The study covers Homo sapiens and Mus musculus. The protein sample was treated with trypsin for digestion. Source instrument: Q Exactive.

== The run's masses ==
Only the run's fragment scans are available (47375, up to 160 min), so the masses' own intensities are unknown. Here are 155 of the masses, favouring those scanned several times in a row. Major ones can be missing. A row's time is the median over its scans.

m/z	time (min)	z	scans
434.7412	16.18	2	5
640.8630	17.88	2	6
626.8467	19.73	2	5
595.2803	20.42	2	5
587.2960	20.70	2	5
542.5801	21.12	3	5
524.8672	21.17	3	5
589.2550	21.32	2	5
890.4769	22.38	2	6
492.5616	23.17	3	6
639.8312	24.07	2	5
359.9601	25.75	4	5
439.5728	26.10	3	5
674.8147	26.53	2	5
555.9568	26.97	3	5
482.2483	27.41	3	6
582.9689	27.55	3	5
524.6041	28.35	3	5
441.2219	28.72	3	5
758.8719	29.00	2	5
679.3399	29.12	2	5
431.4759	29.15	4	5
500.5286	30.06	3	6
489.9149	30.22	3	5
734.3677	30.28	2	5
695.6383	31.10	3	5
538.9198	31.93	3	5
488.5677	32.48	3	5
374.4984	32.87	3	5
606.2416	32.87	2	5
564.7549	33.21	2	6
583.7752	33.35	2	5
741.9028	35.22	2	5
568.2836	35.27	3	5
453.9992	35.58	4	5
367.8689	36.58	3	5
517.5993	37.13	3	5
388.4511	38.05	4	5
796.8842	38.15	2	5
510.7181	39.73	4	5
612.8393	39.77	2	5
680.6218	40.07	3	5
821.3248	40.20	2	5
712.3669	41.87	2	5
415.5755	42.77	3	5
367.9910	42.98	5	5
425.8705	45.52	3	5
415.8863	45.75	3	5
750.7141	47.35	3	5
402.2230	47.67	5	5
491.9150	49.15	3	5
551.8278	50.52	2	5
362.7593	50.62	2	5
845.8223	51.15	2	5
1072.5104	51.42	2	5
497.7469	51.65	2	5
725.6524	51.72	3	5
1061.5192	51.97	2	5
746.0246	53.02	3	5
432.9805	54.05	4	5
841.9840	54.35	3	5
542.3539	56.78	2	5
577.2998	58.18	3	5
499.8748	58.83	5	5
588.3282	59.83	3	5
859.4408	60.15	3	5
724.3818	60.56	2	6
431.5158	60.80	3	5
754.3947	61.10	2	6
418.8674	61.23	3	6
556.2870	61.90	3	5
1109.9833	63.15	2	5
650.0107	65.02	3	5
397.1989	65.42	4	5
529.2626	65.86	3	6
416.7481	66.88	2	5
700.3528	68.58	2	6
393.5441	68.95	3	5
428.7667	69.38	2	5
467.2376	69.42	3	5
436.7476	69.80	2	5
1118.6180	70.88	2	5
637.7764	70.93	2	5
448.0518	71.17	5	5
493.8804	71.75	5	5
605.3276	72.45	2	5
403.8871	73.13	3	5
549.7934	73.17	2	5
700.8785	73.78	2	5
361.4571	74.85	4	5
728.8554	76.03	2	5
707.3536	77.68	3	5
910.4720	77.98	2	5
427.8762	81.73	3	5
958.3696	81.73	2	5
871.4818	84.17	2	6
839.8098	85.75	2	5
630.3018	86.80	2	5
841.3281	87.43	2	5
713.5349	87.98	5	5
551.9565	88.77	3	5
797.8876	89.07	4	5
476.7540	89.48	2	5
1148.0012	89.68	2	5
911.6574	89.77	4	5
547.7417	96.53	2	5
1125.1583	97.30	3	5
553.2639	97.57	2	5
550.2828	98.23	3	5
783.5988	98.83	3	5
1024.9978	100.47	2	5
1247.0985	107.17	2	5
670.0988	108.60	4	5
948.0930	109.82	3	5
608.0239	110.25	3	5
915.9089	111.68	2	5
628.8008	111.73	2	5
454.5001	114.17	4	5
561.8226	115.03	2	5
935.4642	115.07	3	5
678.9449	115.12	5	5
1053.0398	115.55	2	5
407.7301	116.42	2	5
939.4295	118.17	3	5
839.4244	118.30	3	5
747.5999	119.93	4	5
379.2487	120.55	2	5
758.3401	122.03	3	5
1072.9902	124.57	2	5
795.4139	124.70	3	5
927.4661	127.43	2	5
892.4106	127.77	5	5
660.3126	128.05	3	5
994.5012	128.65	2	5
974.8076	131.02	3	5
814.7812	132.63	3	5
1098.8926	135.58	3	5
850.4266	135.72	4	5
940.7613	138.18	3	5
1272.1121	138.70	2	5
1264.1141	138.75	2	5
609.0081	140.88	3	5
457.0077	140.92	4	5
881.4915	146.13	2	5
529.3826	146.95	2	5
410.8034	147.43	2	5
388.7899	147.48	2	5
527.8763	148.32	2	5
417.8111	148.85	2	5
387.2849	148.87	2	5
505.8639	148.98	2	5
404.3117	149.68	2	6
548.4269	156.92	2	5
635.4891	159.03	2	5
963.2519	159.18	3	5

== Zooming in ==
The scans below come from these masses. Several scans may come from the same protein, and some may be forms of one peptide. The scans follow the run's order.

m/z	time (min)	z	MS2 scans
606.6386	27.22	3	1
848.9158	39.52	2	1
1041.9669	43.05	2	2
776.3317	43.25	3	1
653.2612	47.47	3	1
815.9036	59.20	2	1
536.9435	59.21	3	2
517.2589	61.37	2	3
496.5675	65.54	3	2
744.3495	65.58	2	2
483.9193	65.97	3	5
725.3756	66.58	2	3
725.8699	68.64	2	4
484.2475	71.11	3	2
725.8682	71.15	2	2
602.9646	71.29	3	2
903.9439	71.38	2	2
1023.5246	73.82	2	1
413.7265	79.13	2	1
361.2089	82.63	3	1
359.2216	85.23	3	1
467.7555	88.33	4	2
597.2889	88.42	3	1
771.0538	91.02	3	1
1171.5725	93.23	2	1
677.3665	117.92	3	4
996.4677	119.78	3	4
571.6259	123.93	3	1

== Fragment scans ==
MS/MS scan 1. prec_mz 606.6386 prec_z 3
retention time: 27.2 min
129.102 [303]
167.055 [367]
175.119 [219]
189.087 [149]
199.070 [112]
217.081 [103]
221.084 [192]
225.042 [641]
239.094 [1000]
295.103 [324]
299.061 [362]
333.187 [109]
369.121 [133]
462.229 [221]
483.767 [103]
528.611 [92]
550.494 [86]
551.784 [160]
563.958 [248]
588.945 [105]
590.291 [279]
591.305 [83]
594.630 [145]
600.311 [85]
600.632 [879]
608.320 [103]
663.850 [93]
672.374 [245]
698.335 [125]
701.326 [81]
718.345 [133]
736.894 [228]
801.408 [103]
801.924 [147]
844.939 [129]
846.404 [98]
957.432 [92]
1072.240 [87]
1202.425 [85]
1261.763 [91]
Putative peptide: ESEEKLKQQQQESAR
Match probability: 99%
Also possible: none in contention
Protein: Pre-mRNA-splicing regulator WTAP (WTAP, Q15007, Homo sapiens)
Fragment annotation: 175.119 (y1); 189.087 (a2); 199.070 (b2-H2O); 217.081 (b2); 333.187 (y3); 462.229 (y4); 551.784 (y9++); 590.291 (y5); 600.632 (precursor-H2O+++); 608.320 (y10++); 663.850 (y11-NH3++); 672.374 (y11++); 698.335 (b6-H2O); 701.326 (y6-NH3); 718.345 (y6); 736.894 (y12++); 801.408 (y13++); 844.939 (y14++); 846.404 (y7); 957.432 (y8-NH3)

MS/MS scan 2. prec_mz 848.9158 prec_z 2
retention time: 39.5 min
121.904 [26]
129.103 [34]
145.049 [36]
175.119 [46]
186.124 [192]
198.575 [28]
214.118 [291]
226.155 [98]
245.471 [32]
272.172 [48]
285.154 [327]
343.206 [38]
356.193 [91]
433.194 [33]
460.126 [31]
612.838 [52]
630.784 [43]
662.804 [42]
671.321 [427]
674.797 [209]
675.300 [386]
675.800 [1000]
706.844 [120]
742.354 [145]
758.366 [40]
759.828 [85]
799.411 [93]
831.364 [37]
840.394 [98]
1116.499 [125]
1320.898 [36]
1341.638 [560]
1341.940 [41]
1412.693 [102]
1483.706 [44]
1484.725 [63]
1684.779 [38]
Putative peptide: NVAAPKDNEESQAAPR
Match probability: 99%
Also possible: none in contention
Protein: Tudor domain-containing protein 3 (Tdrd3, Q91W18, Mus musculus)
Fragment annotation: 175.119 (y1); 186.124 (a2); 214.118 (b2); 226.155 (internal-PK); 272.172 (y2); 285.154 (b3); 343.206 (y3); 356.193 (b4); 662.804 (y12-NH3++); 671.321 (y12++); 706.844 (y13++); 742.354 (y14++); 758.366 (y7); 840.394 (precursor-NH3++); 1116.499 (y10); 1341.638 (y12); 1412.693 (y13); 1483.706 (y14)

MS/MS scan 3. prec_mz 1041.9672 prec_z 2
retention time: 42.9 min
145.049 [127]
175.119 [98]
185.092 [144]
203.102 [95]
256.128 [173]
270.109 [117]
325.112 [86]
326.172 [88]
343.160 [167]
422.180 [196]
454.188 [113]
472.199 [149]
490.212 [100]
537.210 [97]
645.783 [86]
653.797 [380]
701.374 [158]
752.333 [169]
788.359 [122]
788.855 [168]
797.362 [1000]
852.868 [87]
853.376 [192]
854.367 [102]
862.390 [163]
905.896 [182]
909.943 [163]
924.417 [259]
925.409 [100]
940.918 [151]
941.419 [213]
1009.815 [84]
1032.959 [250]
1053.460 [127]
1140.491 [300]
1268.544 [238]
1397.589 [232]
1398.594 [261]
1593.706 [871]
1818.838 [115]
Putative peptide: TTASEPVEQSEATSKDC[+57.0215]SR
Match probability: 99%
Also possible: none in contention
Protein: Pre-mRNA-splicing regulator WTAP (WTAP, Q15007, Homo sapiens)
Fragment annotation: 175.119 (y1); 185.092 (b2-H2O); 203.102 (b2); 256.128 (b3-H2O); 326.172 (internal-EPV); 343.160 (b4-H2O); 422.180 (y3); 472.199 (b5-H2O); 490.212 (b5); 537.210 (y4); 752.333 (y6); 788.359 (y14-H2O++); 788.855 (y14-H2O++ M+1); 797.362 (y14++); 852.868 (y15-H2O++); 853.376 (y7); 924.417 (y8); 940.918 (y17++); 941.419 (y17++ M+1); 1032.959 (precursor-H2O++); 1053.460 (y9); 1140.491 (y10); 1268.544 (y11); 1397.589 (y12); 1398.594 (y12 M+1); 1593.706 (y14)

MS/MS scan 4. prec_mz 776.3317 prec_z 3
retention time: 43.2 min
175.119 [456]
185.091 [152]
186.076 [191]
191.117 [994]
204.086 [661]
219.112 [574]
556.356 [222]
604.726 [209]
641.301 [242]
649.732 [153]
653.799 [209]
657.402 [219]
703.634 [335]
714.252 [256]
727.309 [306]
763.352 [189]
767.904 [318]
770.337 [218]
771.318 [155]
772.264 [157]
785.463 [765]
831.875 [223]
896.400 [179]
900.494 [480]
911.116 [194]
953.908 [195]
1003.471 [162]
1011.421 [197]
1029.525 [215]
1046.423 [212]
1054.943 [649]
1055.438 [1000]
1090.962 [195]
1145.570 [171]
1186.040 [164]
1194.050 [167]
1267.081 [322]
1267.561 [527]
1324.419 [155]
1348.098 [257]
Putative peptide: FASDDEHDEHDEN[+0.9840]GATGPVKR
Match probability: 99%
Also possible: none in contention
Protein: Lupus La protein (SSB, P05455, Homo sapiens)
Fragment annotation: 175.119 (y1); 191.117 (a2); 219.112 (b2); 556.356 (y5); 649.732 (b11++); 657.402 (y6); 703.634 (y19+++); 714.252 (b12++); 727.309 (y20+++); 763.352 (y14++); 770.337 (precursor-H2O+++); 785.463 (y8); 831.875 (y15++); 896.400 (y16++); 900.494 (y9); 953.908 (y17++); 1011.421 (y18++); 1029.525 (y10); 1046.423 (y19-NH3++); 1054.943 (y19++); 1055.438 (y19++ M+1)

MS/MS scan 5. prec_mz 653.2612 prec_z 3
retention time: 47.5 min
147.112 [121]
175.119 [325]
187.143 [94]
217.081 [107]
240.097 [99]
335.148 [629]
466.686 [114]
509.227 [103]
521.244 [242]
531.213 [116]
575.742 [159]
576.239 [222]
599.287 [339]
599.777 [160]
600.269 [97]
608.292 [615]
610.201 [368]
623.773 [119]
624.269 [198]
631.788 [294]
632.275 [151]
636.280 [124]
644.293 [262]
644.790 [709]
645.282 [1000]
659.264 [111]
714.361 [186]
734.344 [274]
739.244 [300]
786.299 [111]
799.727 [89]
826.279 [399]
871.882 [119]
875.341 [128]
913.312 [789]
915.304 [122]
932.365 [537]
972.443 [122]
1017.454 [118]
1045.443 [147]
Putative peptide: GSDRDGATDGLSSEC[+57.0215]DC[+57.0215]R
Match probability: 99%
Also possible: none in contention
Protein: Desmoglein-4 (Dsg4, Q7TMD7, Mus musculus)
Fragment annotation: 175.119 (y1); 217.081 (y3-NH3++); 335.148 (y2); 466.686 (b10++); 531.213 (b5); 610.201 (y4); 659.264 (b7); 739.244 (y5); 826.279 (y6); 875.341 (b9); 913.312 (y7); 932.365 (b10); 1017.454 (a11); 1045.443 (b11)

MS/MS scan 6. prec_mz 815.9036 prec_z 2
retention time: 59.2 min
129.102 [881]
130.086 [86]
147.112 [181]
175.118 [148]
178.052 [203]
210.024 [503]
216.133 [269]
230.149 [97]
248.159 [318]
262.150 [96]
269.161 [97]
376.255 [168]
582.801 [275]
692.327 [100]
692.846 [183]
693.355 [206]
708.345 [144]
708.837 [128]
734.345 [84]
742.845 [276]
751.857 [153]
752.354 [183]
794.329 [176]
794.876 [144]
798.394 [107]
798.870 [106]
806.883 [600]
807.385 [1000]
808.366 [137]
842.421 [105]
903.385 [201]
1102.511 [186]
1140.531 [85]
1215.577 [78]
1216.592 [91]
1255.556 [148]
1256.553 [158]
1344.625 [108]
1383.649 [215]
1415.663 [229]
Putative peptide: SKAELMEISEDKTK and a sodium ion in place of a proton (+21.982 Da), position not fixed by the fragments
Match probability: 90%
Also possible: none in contention
Protein: Lupus La protein (SSB, P05455, Homo sapiens)
Fragment annotation: 129.102 (y1-H2O); 130.086 (y1-NH3); 147.112 (y1); 216.133 (b2); 230.149 (y2-H2O); 248.159 (y2); 269.161 (b3-H2O); 376.255 (y3); 692.327 (b12++); 708.345 (y12++); 734.345 (b13-NH3++); 742.845 (b13++); 806.883 (precursor-H2O++); 807.385 (precursor-NH3++); 842.421 (y7); 1102.511 (y9); 1140.531 (b10); 1215.577 (y10); 1255.556 (b11); 1256.553 (b11 M+1); 1344.625 (y11); 1383.649 (b12); 1415.663 (y12)

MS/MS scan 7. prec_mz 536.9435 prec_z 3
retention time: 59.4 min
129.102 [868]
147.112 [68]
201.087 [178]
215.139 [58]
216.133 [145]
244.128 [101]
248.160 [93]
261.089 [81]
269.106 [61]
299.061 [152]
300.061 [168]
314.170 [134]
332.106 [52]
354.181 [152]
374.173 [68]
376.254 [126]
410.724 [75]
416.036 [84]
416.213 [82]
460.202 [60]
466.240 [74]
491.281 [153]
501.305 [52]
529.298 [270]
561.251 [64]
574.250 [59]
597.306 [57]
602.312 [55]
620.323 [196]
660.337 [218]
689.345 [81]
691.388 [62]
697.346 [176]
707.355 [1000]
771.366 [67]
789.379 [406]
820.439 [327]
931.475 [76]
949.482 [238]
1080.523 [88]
Compared with scan 6, this peptide measures about 21.98 Da lighter. Shared peaks include scan 6's b2, y1, y2 and y3. Moved by the same mass, divided by the ion's charge: that scan's y7 to 820.439, y9 to 1080.523, y12++ to 697.346.
Putative peptide: SKAELMEISEDKTK
Match probability: 99%
Also possible: none in contention
Protein: Lupus La protein (SSB, P05455, Homo sapiens)
Fragment annotation: 129.102 (y1-H2O); 147.112 (y1); 201.087 (internal-AE); 216.133 (b2); 244.128 (internal-DK); 248.160 (y2); 261.089 (internal-ME); 314.170 (internal-AEL); 332.106 (internal-SED); 354.181 (y6++); 374.173 (internal-ELM); 376.254 (y3); 410.724 (y7++); 416.213 (b4); 460.202 (internal-SEDK); 466.240 (y8-H2O++); 491.281 (y4); 501.305 (a5); 529.298 (b5); 597.306 (y10++); 602.312 (y5-H2O); 620.323 (y5); 660.337 (b6); 689.345 (y6-H2O); 697.346 (y12++); 707.355 (y6); 771.366 (b7-H2O); 789.379 (b7); 820.439 (y7); 931.475 (y8-H2O); 949.482 (y8); 1080.523 (y9)

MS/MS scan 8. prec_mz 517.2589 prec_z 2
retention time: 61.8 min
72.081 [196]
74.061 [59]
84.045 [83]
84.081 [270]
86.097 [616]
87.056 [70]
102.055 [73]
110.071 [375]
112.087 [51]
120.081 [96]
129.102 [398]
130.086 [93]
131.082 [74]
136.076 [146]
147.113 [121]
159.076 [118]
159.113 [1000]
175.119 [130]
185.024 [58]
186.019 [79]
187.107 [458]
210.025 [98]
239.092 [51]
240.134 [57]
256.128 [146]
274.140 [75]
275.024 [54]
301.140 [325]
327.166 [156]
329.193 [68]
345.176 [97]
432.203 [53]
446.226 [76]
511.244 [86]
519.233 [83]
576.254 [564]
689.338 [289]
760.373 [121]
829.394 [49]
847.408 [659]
Putative peptide: SVGTLC[+57.0215]PGSR
Match probability: 75%
Also possible: something else 25%
Protein: Zinc finger protein 747 like 1 (Zfp747l1, E9PX22, Mus musculus), if the peptide is right
Fragment annotation: 72.081 (immonium V); 74.061 (immonium T); 86.097 (immonium L/I); 112.087 (immonium R-NH3); 131.082 (internal-GT-CO); 159.076 (internal-GT); 159.113 (a2); 175.119 (y1); 187.107 (b2); 327.166 (b4-H2O); 345.176 (b4); 576.254 (y5); 689.338 (y6); 829.394 (y8-H2O); 847.408 (y8)

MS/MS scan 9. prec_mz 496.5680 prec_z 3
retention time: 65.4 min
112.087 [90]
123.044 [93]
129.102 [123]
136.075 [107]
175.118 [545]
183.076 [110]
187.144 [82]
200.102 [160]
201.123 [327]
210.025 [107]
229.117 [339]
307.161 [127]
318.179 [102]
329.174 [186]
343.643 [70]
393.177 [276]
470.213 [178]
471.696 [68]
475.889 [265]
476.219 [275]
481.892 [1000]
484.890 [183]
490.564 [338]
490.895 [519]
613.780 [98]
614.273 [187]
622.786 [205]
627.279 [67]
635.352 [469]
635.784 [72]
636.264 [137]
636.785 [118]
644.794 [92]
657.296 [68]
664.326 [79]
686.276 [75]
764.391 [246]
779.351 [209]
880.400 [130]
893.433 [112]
Putative peptide: unknown

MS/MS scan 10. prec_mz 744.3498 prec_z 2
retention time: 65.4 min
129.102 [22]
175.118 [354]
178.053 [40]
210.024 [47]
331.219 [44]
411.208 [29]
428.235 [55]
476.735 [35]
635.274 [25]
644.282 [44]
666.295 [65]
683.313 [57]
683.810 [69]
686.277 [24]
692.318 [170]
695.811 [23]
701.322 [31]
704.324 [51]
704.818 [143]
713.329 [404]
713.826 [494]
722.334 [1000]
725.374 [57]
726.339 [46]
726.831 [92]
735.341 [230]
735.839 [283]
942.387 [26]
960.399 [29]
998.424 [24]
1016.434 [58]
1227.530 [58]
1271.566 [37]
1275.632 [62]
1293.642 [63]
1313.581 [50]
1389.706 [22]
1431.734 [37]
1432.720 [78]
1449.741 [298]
Putative peptide: AQYEALVETNRR and a calcium ion in place of two protons (+37.947 Da), position not fixed by the fragments
Match probability: 40%
Also possible: something else 60%
Fragment annotation: 175.118 (y1); 331.219 (y2); 428.235 (y3-NH3); 735.341 (precursor-H2O++); 735.839 (precursor-NH3++); 942.387 (b8); 1271.566 (y10-NH3); 1313.581 (b11)

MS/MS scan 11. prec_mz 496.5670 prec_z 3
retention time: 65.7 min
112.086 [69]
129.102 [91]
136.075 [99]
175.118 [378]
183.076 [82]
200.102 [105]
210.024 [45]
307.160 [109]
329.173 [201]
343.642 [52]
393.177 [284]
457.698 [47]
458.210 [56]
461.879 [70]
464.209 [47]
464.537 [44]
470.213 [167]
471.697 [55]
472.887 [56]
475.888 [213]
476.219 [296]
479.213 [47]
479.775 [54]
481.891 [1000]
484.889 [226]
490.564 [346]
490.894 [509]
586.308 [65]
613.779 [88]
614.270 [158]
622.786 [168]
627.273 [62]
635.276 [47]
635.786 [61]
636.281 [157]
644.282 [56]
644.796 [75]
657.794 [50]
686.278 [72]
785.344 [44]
Putative peptide: unidentified

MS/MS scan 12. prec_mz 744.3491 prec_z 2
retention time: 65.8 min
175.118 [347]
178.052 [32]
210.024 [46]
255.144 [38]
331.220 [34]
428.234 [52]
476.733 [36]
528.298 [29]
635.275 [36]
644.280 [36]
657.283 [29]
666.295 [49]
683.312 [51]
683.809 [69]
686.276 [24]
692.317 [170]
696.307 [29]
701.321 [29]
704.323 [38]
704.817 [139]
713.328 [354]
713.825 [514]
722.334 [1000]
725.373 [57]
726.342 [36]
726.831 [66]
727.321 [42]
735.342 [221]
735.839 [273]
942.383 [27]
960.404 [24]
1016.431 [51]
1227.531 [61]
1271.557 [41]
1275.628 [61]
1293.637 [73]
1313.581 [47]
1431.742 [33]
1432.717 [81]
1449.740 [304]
Putative peptide: AQYEALVETNRR plus a calcium ion in place of two protons (+37.947 Da), site not determined
Match probability: 40%
Also possible: something else 60%
Fragment annotation: 175.118 (y1); 331.220 (y2); 428.234 (y3-NH3); 528.298 (y4-H2O); 657.283 (b11++); 735.342 (precursor-H2O++); 735.839 (precursor-NH3++); 942.383 (b8); 1271.557 (y10-NH3); 1313.581 (b11)

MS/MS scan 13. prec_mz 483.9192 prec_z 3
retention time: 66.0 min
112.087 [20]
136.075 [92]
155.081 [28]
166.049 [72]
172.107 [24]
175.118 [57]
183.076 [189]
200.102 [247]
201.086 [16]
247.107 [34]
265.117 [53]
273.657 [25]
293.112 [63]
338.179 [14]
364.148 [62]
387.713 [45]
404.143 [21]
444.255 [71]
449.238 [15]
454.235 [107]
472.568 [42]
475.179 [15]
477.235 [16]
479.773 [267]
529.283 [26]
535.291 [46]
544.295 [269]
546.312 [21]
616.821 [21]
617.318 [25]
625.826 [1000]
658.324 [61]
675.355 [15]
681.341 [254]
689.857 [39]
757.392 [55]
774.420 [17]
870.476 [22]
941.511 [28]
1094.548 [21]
Putative peptide: AQYEALVETNRR
Match probability: 99%
Also possible: none in contention
Fragment annotation: 112.087 (immonium R-NH3); 136.075 (immonium Y); 172.107 (a2); 175.118 (y1); 183.076 (b2-NH3); 200.102 (b2); 201.086 (internal-EA); 265.117 (internal-YE-CO); 273.657 (y4++); 293.112 (internal-YE); 338.179 (y5++); 364.148 (internal-YEA); 387.713 (y6++); 444.255 (y7++); 475.179 (b4-NH3); 477.235 (internal-YEAL); 479.773 (y8++); 529.283 (y4-NH3); 535.291 (y9-H2O++); 544.295 (y9++); 546.312 (y4); 616.821 (y10-H2O++); 617.318 (y10-NH3++); 625.826 (y10++); 658.324 (b6-H2O); 675.355 (y5); 681.341 (y11-NH3++); 689.857 (y11++); 757.392 (b7-H2O); 774.420 (y6); 870.476 (y7-NH3); 941.511 (y8-NH3)

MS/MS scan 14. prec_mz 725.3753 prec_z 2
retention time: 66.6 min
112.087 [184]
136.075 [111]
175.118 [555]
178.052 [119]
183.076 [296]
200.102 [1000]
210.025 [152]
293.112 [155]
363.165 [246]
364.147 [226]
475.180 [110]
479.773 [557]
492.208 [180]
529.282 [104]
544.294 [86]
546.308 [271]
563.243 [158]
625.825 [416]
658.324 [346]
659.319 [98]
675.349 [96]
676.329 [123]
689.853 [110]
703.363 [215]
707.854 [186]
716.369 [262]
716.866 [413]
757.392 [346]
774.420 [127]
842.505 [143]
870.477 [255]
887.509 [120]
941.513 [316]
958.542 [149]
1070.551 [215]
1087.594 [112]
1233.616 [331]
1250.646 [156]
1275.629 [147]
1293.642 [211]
Same neutral mass as scan 13, at another charge. Recurring here: scan 13's y1, y4, y5, y6, y8++, y9++, y10++ and y11++.
Putative peptide: AQYEALVETNRR
Match probability: 99%
Also possible: none in contention
Fragment annotation: 112.087 (immonium R-NH3); 136.075 (immonium Y); 175.118 (y1); 183.076 (b2-NH3); 200.102 (b2); 293.112 (internal-YE); 363.165 (b3); 364.147 (internal-YEA); 475.180 (b4-NH3); 479.773 (y8++); 492.208 (b4); 529.282 (y4-NH3); 544.294 (y9++); 546.308 (y4); 563.243 (b5); 625.825 (y10++); 675.349 (y5); 676.329 (b6); 689.853 (y11++); 716.369 (precursor-H2O++); 716.866 (precursor-NH3++); 757.392 (b7-H2O); 774.420 (y6); 870.477 (y7-NH3); 887.509 (y7); 941.513 (y8-NH3); 958.542 (y8); 1070.551 (y9-NH3); 1233.616 (y10-NH3); 1250.646 (y10); 1275.629 (b11)

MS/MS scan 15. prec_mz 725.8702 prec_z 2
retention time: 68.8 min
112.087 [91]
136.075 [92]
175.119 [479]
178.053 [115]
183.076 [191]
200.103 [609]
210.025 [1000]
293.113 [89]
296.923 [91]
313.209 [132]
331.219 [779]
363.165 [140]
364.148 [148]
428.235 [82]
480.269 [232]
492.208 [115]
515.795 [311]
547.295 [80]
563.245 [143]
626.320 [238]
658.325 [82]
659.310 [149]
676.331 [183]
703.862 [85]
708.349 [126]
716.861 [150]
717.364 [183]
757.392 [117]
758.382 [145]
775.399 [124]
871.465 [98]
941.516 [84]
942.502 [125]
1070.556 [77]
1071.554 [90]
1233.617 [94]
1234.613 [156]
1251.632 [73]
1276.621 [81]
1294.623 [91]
Compared with scan 14, the neutral mass is about 0.99 Da heavier. Shared peaks include scan 14's b2, b3, b4, b5, b6 and y1. Moved by the same mass, divided by the ion's charge: scan 14's b11 to 1276.621, y4 to 547.295, y8++ to 480.269, y10 to 1251.632, y10++ to 626.320.
Putative peptide: AQYEALVETN[+0.9840]RR
Match probability: 99%
Also possible: none in contention
Fragment annotation: 112.087 (immonium R-NH3); 136.075 (immonium Y); 175.119 (y1); 183.076 (b2-NH3); 200.103 (b2); 293.113 (internal-YE); 313.209 (y2-H2O); 331.219 (y2); 363.165 (b3); 364.148 (internal-YEA); 428.235 (y3-H2O); 480.269 (y8++); 492.208 (b4); 547.295 (y4); 563.245 (b5); 626.320 (y10++); 658.325 (b6-H2O); 659.310 (b6-NH3); 676.331 (b6); 716.861 (precursor-H2O++); 717.364 (precursor-H2O++ M+1); 757.392 (b7-H2O); 775.399 (b7); 871.465 (y7-NH3); 941.516 (y8-H2O); 942.502 (y8-NH3); 1070.556 (y9-H2O); 1071.554 (y9-H2O M+1); 1233.617 (y10-H2O); 1234.613 (y10-NH3); 1251.632 (y10); 1276.621 (b11)

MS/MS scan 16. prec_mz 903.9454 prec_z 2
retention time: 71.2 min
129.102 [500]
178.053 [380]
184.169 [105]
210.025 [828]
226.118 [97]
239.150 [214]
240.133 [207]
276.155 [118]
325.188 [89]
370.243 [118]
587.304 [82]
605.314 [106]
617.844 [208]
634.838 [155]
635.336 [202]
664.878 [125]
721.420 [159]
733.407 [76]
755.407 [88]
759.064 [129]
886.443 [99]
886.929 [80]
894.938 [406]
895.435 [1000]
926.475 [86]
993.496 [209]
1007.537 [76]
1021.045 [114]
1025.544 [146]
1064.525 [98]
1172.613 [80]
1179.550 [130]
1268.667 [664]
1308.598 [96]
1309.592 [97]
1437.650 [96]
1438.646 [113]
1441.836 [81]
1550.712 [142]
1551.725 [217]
Putative peptide: QKLEEDAEMKSLEEK
Match probability: 99%
Also possible: none in contention
Protein: Lupus La protein (SSB, P05455, Homo sapiens)
Fragment annotation: 129.102 (y1-H2O); 239.150 (b2-H2O); 240.133 (b2-NH3); 276.155 (y2); 370.243 (b3); 587.304 (y5-H2O); 605.314 (y5); 733.407 (y6); 894.938 (precursor-H2O++); 895.435 (precursor-NH3++); 993.496 (y8); 1064.525 (y9); 1179.550 (y10); 1308.598 (y11); 1309.592 (y11 M+1); 1437.650 (y12); 1438.646 (y12 M+1); 1550.712 (y13); 1551.725 (y13 M+1)

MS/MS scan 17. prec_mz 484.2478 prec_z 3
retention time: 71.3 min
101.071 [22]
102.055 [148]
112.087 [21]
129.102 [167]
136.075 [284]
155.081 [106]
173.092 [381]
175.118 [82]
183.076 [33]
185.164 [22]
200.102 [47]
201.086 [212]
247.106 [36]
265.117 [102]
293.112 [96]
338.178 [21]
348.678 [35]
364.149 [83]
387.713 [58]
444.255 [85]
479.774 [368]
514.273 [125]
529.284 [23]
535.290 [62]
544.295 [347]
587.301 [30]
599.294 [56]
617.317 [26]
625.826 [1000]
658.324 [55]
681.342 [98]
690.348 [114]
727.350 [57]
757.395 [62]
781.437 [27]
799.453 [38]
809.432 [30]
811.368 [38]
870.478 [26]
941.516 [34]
Against scan 14, this peptide measures about 0.99 Da heavier. Shared peaks include that scan's y1, y8++, y9++ and y10++. Shifted by that mass, divided by the ion's charge: scan 14's b2 to 201.086, b3 to 364.149, y11++ to 690.348.
Putative peptide: AQ[+0.9840]YEALVETNRR
Match probability: 99%
Also possible: none in contention
Fragment annotation: 102.055 (immonium E); 112.087 (immonium R-NH3); 136.075 (immonium Y); 173.092 (a2); 175.118 (y1); 183.076 (b2-H2O); 201.086 (b2); 265.117 (internal-Q[+0.9840]Y-CO); 293.112 (internal-Q[+0.9840]Y); 338.178 (y5++); 364.149 (b3); 387.713 (y6++); 444.255 (y7++); 479.774 (y8++); 529.284 (y4-NH3); 535.290 (y9-H2O++); 544.295 (y9++); 617.317 (y10-NH3++); 625.826 (y10++); 658.324 (y5-NH3); 681.342 (y11-H2O++); 690.348 (y11++); 757.395 (y6-NH3); 870.478 (y7-NH3); 941.516 (y8-NH3)

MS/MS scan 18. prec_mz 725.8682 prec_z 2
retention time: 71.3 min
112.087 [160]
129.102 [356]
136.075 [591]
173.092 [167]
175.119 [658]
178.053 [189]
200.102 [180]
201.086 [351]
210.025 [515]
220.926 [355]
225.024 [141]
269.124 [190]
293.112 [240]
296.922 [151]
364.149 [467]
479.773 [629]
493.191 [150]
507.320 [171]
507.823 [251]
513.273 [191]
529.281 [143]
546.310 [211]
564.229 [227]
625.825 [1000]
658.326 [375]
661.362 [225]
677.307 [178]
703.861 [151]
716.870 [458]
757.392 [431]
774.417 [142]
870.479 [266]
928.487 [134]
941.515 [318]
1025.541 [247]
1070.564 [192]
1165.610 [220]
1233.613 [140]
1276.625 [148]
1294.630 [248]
The same neutral mass as scan 17, at another charge and at about the same time. Recurring here: that scan's b2, b3, y1, y8++ and y10++.
Putative peptide: AQ[+0.9840]YEALVETNRR
Match probability: 98%
Also possible: none in contention
Fragment annotation: 112.087 (immonium R-NH3); 136.075 (immonium Y); 173.092 (a2); 175.119 (y1); 201.086 (b2); 293.112 (internal-Q[+0.9840]Y); 364.149 (b3); 479.773 (y8++); 493.191 (b4); 529.281 (y4-NH3); 546.310 (y4); 564.229 (b5); 625.825 (y10++); 658.326 (y5-NH3); 677.307 (b6); 757.392 (y6-NH3); 774.417 (y6); 870.479 (y7-NH3); 941.515 (y8-NH3); 1070.564 (y9-NH3); 1233.613 (y10-NH3)

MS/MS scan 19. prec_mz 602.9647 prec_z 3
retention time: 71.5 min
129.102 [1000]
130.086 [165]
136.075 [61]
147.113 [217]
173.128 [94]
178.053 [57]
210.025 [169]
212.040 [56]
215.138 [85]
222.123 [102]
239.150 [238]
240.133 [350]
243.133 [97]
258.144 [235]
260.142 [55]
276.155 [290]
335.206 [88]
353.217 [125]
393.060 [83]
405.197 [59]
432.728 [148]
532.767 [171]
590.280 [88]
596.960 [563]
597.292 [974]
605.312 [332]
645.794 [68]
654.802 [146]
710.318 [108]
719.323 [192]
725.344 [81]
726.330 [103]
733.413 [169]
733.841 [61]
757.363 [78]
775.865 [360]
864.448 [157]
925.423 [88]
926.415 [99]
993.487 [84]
Same neutral mass as scan 16, in a different charge state and at about the same time. The peaks in common include scan 16's y2, y5, y6 and y8.
Putative peptide: QKLEEDAEMKSLEEK
Match probability: 99%
Also possible: none in contention
Protein: Lupus La protein (SSB, P05455, Homo sapiens)
Fragment annotation: 129.102 (y1-H2O); 130.086 (y1-NH3); 147.113 (y1); 215.138 (internal-LE-CO); 239.150 (b2-H2O); 240.133 (b2-NH3); 243.133 (internal-LE); 258.144 (y2-H2O); 260.142 (internal-MK); 276.155 (y2); 353.217 (b3-NH3); 405.197 (y3); 432.728 (y7++); 532.767 (y9++); 590.280 (y10++); 596.960 (precursor-H2O+++); 597.292 (precursor-NH3+++); 605.312 (y5); 645.794 (y11-H2O++); 654.802 (y11++); 710.318 (y12-H2O++); 719.323 (y12++); 725.344 (b6-H2O); 726.330 (b6-NH3); 733.413 (y6); 757.363 (b13-H2O++); 775.865 (y13++); 864.448 (y7); 925.423 (b8-H2O); 926.415 (b8-NH3); 993.487 (y8)

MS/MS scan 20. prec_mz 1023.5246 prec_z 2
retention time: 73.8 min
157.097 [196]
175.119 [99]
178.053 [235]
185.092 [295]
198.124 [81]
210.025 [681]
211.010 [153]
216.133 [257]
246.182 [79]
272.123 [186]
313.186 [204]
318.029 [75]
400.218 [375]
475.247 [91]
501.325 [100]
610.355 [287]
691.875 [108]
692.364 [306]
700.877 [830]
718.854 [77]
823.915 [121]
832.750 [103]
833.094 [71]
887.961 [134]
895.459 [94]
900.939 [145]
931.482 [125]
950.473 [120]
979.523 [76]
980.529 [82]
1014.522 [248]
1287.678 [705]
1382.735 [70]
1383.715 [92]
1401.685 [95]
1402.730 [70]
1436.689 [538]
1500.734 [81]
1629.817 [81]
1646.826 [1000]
Putative peptide: SPSKPLPEVTDEYKNDVK
Match probability: 90%
Also possible: none in contention
Protein: Lupus La protein (SSB, P05455, Homo sapiens)
Fragment annotation: 157.097 (a2); 185.092 (b2); 198.124 (internal-SK-H2O); 216.133 (internal-SK); 246.182 (y2); 272.123 (b3); 313.186 (internal-PSK); 400.218 (b4); 475.247 (y4); 610.355 (b6); 718.854 (y12++); 823.915 (y14++); 887.961 (y15++); 895.459 (y7); 900.939 (b16++); 931.482 (y16++); 950.473 (b17++); 1014.522 (precursor-H2O++); 1436.689 (y12); 1629.817 (y14-NH3); 1646.826 (y14)

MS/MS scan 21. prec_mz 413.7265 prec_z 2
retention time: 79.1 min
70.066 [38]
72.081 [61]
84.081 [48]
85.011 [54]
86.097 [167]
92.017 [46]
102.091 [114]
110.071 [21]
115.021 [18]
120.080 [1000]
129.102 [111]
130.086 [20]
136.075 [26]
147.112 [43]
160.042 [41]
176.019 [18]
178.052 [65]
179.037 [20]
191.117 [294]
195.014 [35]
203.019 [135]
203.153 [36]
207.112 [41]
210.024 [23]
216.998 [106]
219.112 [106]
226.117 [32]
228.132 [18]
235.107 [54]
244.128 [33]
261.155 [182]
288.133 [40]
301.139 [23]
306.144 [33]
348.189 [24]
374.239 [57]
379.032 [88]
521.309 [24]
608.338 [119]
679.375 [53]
Putative peptide: FASFINK
Match probability: 99%
Also possible: none in contention
Protein: Keratin, type II cuticular Hb2 (KRT82, Q9NSB4, Homo sapiens) (or a close relative), a common contaminant
Fragment annotation: 84.081 (immonium K-NH3); 86.097 (immonium L/I); 120.080 (immonium F); 129.102 (y1-H2O); 130.086 (y1-NH3); 147.112 (y1); 191.117 (a2); 207.112 (internal-SF-CO); 219.112 (b2); 228.132 (internal-IN); 235.107 (internal-SF); 244.128 (y2-NH3); 261.155 (y2); 288.133 (b3-H2O); 306.144 (b3); 348.189 (internal-SFI); 374.239 (y3); 521.309 (y4); 608.338 (y5); 679.375 (y6)

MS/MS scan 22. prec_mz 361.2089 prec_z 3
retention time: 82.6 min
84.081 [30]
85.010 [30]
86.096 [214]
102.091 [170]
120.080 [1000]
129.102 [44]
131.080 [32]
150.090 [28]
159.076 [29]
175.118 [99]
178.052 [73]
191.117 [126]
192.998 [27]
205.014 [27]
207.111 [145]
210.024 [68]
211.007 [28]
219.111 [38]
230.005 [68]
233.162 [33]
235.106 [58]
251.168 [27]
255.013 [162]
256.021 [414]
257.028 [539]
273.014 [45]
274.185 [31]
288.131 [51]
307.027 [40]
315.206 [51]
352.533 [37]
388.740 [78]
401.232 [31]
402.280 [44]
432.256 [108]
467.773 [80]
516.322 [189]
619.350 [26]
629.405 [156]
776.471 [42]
Compared with scan 21, this peptide measures about 255.17 Da heavier. Shared peaks include scan 21's b2. Moved by the same mass: that scan's y1 to 402.280 (y3 here), y2 to 516.322 (y4 here), y3 to 629.405 (y5 here), y4 to 776.471 (y6 here).
Putative peptide: FASFINKVR
Match probability: 99%
Also possible: none in contention
Protein: Keratin, type II cuticular Hb2 (KRT82, Q9NSB4, Homo sapiens) (or a close relative), a common contaminant
Fragment annotation: 84.081 (immonium K-NH3); 86.096 (immonium L/I); 120.080 (immonium F); 131.080 (internal-AS-CO); 159.076 (internal-AS); 175.118 (y1); 191.117 (a2); 207.111 (internal-SF-CO); 219.111 (b2); 235.106 (internal-SF); 274.185 (y2); 288.131 (b3-H2O); 315.206 (y5++); 388.740 (y6++); 402.280 (y3); 432.256 (y7++); 467.773 (y8++); 516.322 (y4); 629.405 (y5); 776.471 (y6)

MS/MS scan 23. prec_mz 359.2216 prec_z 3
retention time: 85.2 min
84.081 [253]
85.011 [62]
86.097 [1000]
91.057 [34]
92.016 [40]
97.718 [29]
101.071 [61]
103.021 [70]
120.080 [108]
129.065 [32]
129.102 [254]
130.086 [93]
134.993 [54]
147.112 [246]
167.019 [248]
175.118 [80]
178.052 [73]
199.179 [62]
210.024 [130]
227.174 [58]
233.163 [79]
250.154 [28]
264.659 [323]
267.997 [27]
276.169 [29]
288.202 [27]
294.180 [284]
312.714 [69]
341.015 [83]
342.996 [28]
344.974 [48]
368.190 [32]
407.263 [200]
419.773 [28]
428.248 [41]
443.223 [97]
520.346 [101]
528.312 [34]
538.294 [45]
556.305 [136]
Putative peptide: GAKEGIILFK
Match probability: 99%
Also possible: none in contention
Protein: Lupus La protein (SSB, P05455, Homo sapiens)
Fragment annotation: 84.081 (immonium K-NH3); 86.097 (immonium L/I); 101.071 (a2); 120.080 (b3-H2O++); 129.065 (b2); 129.102 (y1-H2O); 130.086 (y1-NH3); 147.112 (y1); 199.179 (internal-II-CO); 227.174 (internal-II); 276.169 (y2-H2O); 294.180 (y2); 368.190 (b4-H2O); 407.263 (y3); 428.248 (internal-KEGI); 443.223 (b5); 520.346 (y4); 528.312 (a6); 538.294 (b6-H2O); 556.305 (b6)

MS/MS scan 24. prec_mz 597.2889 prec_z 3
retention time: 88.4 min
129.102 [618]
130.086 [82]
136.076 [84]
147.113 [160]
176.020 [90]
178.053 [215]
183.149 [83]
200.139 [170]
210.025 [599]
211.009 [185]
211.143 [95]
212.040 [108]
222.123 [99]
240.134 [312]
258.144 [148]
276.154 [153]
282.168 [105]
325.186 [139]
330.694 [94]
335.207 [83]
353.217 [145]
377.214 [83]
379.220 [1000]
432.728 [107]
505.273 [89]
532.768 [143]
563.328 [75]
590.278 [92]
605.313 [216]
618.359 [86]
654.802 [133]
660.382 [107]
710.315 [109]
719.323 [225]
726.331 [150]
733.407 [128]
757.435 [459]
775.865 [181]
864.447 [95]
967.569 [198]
Relative to scan 19, this peptide measures about 17.03 Da lighter. Shared peaks include that scan's y6, y7, y7++, y9++, y10++, y11++, y12++ and y13++.
Putative peptide: [-17.0265]-QKLEEDAEMKSLEEK
Match probability: 99%
Also possible: none in contention
Protein: Lupus La protein (SSB, P05455, Homo sapiens)
Fragment annotation: 129.102 (y1-H2O); 130.086 (y1-NH3); 147.113 (y1); 222.123 (b2-H2O); 240.134 (b2); 258.144 (y2-H2O); 276.154 (y2); 335.207 (b3-H2O); 353.217 (b3); 432.728 (y7++); 532.768 (y9++); 590.278 (y10++); 605.313 (y5); 654.802 (y11++); 710.315 (y12-H2O++); 719.323 (y12++); 726.331 (b6); 733.407 (y6); 775.865 (y13++); 864.447 (y7)

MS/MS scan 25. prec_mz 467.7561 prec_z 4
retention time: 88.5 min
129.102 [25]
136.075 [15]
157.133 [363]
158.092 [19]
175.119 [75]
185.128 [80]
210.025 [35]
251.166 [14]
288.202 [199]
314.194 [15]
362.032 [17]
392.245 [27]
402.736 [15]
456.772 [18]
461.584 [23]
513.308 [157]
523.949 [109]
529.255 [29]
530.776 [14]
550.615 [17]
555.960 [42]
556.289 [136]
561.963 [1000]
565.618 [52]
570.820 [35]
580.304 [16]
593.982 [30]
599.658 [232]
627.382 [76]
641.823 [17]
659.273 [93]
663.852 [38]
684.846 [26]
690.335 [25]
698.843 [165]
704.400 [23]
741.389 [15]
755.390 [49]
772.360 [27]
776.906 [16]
Putative peptide: ALNSRGEDLERPLELR
Match probability: 99%
Also possible: none in contention
Protein: Desmoglein-4 (Dsg4, Q7TMD7, Mus musculus)
Fragment annotation: 157.133 (a2); 158.092 (y1-NH3); 175.119 (y1); 185.128 (b2); 288.202 (y2); 314.194 (y5++); 392.245 (y6++); 513.308 (y8++); 523.949 (y13+++); 561.963 (y14+++); 570.820 (y9++); 599.658 (y15+++); 627.382 (y5); 663.852 (y11++); 776.906 (y13-NH3++)

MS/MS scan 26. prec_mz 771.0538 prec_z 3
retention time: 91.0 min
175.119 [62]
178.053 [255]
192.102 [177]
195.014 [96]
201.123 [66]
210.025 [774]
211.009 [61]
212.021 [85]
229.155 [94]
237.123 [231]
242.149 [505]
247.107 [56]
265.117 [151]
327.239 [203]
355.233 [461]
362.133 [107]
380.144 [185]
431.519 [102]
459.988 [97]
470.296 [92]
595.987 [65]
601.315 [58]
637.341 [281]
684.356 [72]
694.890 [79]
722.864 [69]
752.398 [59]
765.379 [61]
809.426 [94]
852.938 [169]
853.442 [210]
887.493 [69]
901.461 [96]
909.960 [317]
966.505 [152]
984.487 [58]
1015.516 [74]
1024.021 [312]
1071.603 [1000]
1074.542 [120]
Putative peptide: YTDLNSNDVTGLRESEEKLK
Match probability: 90%
Also possible: none in contention
Protein: Pre-mRNA-splicing regulator WTAP (WTAP, Q15007, Homo sapiens)
Fragment annotation: 237.123 (a2); 247.107 (b2-H2O); 265.117 (b2); 362.133 (b3-H2O); 380.144 (b3); 694.890 (y12++); 752.398 (y13++); 765.379 (precursor-NH3+++); 809.426 (y14++); 852.938 (y15++); 853.442 (y15++ M+1); 909.960 (y16++); 966.505 (y17++); 1024.021 (y18++); 1074.542 (y19++)

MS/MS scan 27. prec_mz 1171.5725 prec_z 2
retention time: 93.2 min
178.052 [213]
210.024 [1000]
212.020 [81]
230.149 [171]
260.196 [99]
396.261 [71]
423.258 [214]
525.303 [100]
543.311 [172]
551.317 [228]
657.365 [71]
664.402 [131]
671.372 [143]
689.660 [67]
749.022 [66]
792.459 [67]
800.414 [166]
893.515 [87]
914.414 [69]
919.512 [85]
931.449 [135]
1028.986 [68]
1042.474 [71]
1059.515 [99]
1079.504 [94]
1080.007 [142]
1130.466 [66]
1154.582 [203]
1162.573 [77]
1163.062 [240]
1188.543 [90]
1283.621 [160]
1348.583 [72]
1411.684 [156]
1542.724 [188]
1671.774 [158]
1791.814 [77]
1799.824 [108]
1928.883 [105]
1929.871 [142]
Putative peptide: LATKEQEMQEC[+57.0215]TTQIQYLK
Match probability: 99%
Also possible: none in contention
Protein: Pre-mRNA-splicing regulator WTAP (WTAP, Q15007, Homo sapiens)
Fragment annotation: 230.149 (internal-TK); 260.196 (y2); 396.261 (b4-H2O); 423.258 (y3); 525.303 (b5-H2O); 543.311 (b5); 551.317 (y4); 664.402 (y5); 671.372 (b6); 792.459 (y6); 800.414 (b7); 893.515 (y7); 914.414 (b8-NH3); 931.449 (b8); 1028.986 (y16++); 1042.474 (b9-NH3); 1059.515 (b9); 1079.504 (y17++); 1080.007 (y17++ M+1); 1154.582 (y9); 1162.573 (precursor-H2O++); 1163.062 (precursor-NH3++); 1188.543 (b10); 1283.621 (y10); 1348.583 (b11); 1411.684 (y11); 1542.724 (y12); 1671.774 (y13); 1791.814 (b15); 1799.824 (y14); 1928.883 (y15); 1929.871 (y15 M+1)

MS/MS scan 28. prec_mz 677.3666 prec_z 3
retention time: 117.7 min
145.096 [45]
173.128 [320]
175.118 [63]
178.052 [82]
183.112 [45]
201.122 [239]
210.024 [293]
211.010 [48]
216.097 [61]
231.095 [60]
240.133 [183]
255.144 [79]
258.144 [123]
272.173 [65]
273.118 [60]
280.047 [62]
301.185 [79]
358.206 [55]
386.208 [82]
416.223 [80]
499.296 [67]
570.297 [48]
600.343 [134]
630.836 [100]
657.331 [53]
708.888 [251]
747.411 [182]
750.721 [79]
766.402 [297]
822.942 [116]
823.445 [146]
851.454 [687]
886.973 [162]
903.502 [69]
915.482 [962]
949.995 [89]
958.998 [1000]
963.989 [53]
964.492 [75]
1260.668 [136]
Putative peptide: ISGAGIDRPPYGVFTINPR
Match probability: 99%
Also possible: none in contention
Protein: Desmoglein-4 (Dsg4, Q7TMD7, Mus musculus)
Fragment annotation: 173.128 (a2); 175.118 (y1); 183.112 (b2-H2O); 201.122 (b2); 216.097 (internal-SGA); 240.133 (b3-H2O); 255.144 (y2-NH3); 258.144 (b3); 272.173 (y2); 273.118 (internal-SGAG); 600.343 (y5); 630.836 (y11++); 708.888 (y12++); 747.411 (y6); 766.402 (b15++); 822.942 (b16++); 823.445 (b16++ M+1); 851.454 (y15++); 886.973 (y16++); 903.502 (y8); 915.482 (y17++); 949.995 (y18-H2O++); 958.998 (y18++); 1260.668 (y11)

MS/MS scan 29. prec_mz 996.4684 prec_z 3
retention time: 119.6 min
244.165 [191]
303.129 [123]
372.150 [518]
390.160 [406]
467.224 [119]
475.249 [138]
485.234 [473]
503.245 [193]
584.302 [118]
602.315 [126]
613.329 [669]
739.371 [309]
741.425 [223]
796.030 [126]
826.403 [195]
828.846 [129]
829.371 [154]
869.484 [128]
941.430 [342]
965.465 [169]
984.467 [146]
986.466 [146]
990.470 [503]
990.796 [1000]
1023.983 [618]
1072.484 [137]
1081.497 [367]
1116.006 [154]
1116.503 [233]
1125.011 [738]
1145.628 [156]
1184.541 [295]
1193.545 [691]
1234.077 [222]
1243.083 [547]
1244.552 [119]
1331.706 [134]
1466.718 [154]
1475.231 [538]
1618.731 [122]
Putative peptide: SSQSLVHSNGNTYLNWY[+79.9663]LQKAGQSPK
Match probability: 55%
Also possible: SSQSLVHSNGNTY[+79.9663]LNWYLQKAGQSPK 30%; SSQSLVHSNGNTYLNWYLQKAGQS[+79.9663]PK 5%
Too few site-determining ions to place the modification firmly.
Protein: Ig kappa chain V-II region 26-10 (P01631, Mus musculus)
Fragment annotation (top candidate): 244.165 (y2); 303.129 (b3); 372.150 (b4-H2O); 390.160 (b4); 475.249 (a5); 485.234 (b5-H2O); 503.245 (b5); 584.302 (b6-H2O); 602.315 (b6); 739.371 (b7); 826.403 (b8); 990.470 (precursor-H2O+++); 990.796 (precursor-NH3+++); 1081.497 (y18++); 1116.006 (y19-H2O++); 1116.503 (y19-NH3++); 1125.011 (y19++); 1184.541 (y20-H2O++); 1193.545 (y20++); 1234.077 (y21-H2O++); 1243.083 (y21++)

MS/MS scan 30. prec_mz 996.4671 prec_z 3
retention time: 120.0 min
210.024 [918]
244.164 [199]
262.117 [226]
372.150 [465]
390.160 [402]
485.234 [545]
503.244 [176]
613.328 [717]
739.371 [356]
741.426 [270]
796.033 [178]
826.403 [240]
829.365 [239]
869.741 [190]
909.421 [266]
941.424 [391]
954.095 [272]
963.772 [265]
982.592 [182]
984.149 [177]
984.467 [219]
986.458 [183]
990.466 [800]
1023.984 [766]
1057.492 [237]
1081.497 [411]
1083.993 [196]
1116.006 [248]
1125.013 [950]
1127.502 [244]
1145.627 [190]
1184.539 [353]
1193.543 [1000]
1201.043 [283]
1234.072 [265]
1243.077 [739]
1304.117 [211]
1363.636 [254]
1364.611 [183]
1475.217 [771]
Putative peptide: SSQSLVHSNGNTYLNWY[+79.9663]LQKAGQSPK
Match probability: 55%
Also possible: SSQSLVHSNGNTY[+79.9663]LNWYLQKAGQSPK 35%
Too few site-determining ions to place the modification firmly.
Protein: Ig kappa chain V-II region 26-10 (P01631, Mus musculus)
Fragment annotation (top candidate): 244.164 (y2); 372.150 (b4-H2O); 390.160 (b4); 485.234 (b5-H2O); 503.244 (b5); 739.371 (b7); 826.403 (b8); 990.466 (precursor-H2O+++); 1081.497 (y18++); 1116.006 (y19-H2O++); 1125.013 (y19++); 1184.539 (y20-H2O++); 1193.543 (y20++); 1201.043 (b20++); 1234.072 (y21-H2O++); 1243.077 (y21++)

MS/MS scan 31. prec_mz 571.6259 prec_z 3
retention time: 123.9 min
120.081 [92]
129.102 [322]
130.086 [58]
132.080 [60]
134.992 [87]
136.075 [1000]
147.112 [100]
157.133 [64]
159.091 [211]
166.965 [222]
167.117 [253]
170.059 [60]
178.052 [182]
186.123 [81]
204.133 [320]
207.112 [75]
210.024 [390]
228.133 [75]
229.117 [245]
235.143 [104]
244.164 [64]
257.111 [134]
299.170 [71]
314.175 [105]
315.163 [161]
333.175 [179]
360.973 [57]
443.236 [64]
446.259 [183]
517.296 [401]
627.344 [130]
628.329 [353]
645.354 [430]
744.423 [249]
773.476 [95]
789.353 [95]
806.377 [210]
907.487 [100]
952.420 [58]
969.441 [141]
Putative peptide: WKQYEAYVQALEGK
Match probability: 99%
Also possible: none in contention
Protein: Pre-mRNA-splicing regulator WTAP (WTAP, Q15007, Homo sapiens)
Fragment annotation: 129.102 (y1-H2O); 130.086 (y1-NH3); 136.075 (immonium Y); 147.112 (y1); 159.091 (immonium W); 186.123 (y2-H2O); 204.133 (y2); 228.133 (internal-VQ); 299.170 (internal-VQA); 314.175 (y6-H2O++); 315.163 (y3-H2O); 333.175 (y3); 443.236 (b3); 446.259 (y4); 517.296 (y5); 627.344 (y6-H2O); 628.329 (y6-NH3); 645.354 (y6); 744.423 (y7); 789.353 (b6-NH3); 806.377 (b6); 907.487 (y8); 952.420 (b7-NH3); 969.441 (b7)

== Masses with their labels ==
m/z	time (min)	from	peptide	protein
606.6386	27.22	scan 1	ESEEKLKQQQQESAR	WTAP
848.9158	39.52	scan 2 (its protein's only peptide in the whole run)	NVAAPKDNEESQAAPR	Tdrd3 (rests on one peptide)
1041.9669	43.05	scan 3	TTASEPVEQSEATSKDC[+57.0215]SR	WTAP
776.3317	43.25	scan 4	FASDDEHDEHDEN[+0.9840]GATGPVKR	SSB
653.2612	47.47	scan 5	GSDRDGATDGLSSEC[+57.0215]DC[+57.0215]R	Dsg4
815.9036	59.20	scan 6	SKAELMEISEDKTK + a sodium ion in place of a proton (+21.982 Da) (site open)	SSB
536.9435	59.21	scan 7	SKAELMEISEDKTK	SSB
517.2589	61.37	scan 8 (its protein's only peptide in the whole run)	SVGTLC[+57.0215]PGSR (uncertain)	Zfp747l1, if the peptide is right (rests on one peptide)
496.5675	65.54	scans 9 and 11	no label	-
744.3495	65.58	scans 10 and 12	AQYEALVETNRR + a calcium ion in place of two protons (+37.947 Da) (site open) (only a guess)	-
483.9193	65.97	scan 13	AQYEALVETNRR	-
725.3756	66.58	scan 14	AQYEALVETNRR	-
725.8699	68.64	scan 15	AQYEALVETN[+0.9840]RR	-
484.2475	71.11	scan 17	AQ[+0.9840]YEALVETNRR	-
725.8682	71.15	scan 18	AQ[+0.9840]YEALVETNRR	-
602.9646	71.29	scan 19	QKLEEDAEMKSLEEK	SSB
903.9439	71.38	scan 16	QKLEEDAEMKSLEEK	SSB
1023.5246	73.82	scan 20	SPSKPLPEVTDEYKNDVK	SSB
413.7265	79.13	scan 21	FASFINK	KRT82 of Homo sapiens (or a close relative), a contaminant
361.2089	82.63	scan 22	FASFINKVR	KRT82 of Homo sapiens (or a close relative), a contaminant
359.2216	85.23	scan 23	GAKEGIILFK	SSB
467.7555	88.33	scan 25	ALNSRGEDLERPLELR	Dsg4
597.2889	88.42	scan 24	[-17.0265]-QKLEEDAEMKSLEEK	SSB
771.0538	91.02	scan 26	YTDLNSNDVTGLRESEEKLK	WTAP
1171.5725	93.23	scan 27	LATKEQEMQEC[+57.0215]TTQIQYLK	WTAP
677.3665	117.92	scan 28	ISGAGIDRPPYGVFTINPR	Dsg4
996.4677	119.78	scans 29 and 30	SSQSLVHSNGNTYLNWY[+79.9663]LQKAGQSPK (site uncertain)	Ig kappa chain V-II region 26-10 (P01631)
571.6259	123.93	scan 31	WKQYEAYVQALEGK	WTAP

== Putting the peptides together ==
- Scans 1, 3, 26, 27 and 31: 5 peptides of Pre-mRNA-splicing regulator WTAP (WTAP, Q15007, Homo sapiens). These scans cover residues 30-71, 80-98 and 254-272 of its 396 residues.
- Scans 4, 6, 7, 16, 19, 20, 23 and 24: 5 peptides of Lupus La protein (SSB, P05455, Homo sapiens). These scans cover residues 75-88, 92-109, 215-229, 267-276 and 364-384 of its 408 residues.
- Scans 5, 25 and 28: 3 peptides of Desmoglein-4 (Dsg4, Q7TMD7, Mus musculus). These scans cover residues 87-105, 129-144 and 239-256 of its 1041 residues.
- Scans 21 and 22: 2 peptides of Keratin, type II cuticular Hb2 (KRT82, Q9NSB4, Homo sapiens), a common contaminant. These scans cover residues 131-139 of its 513 residues.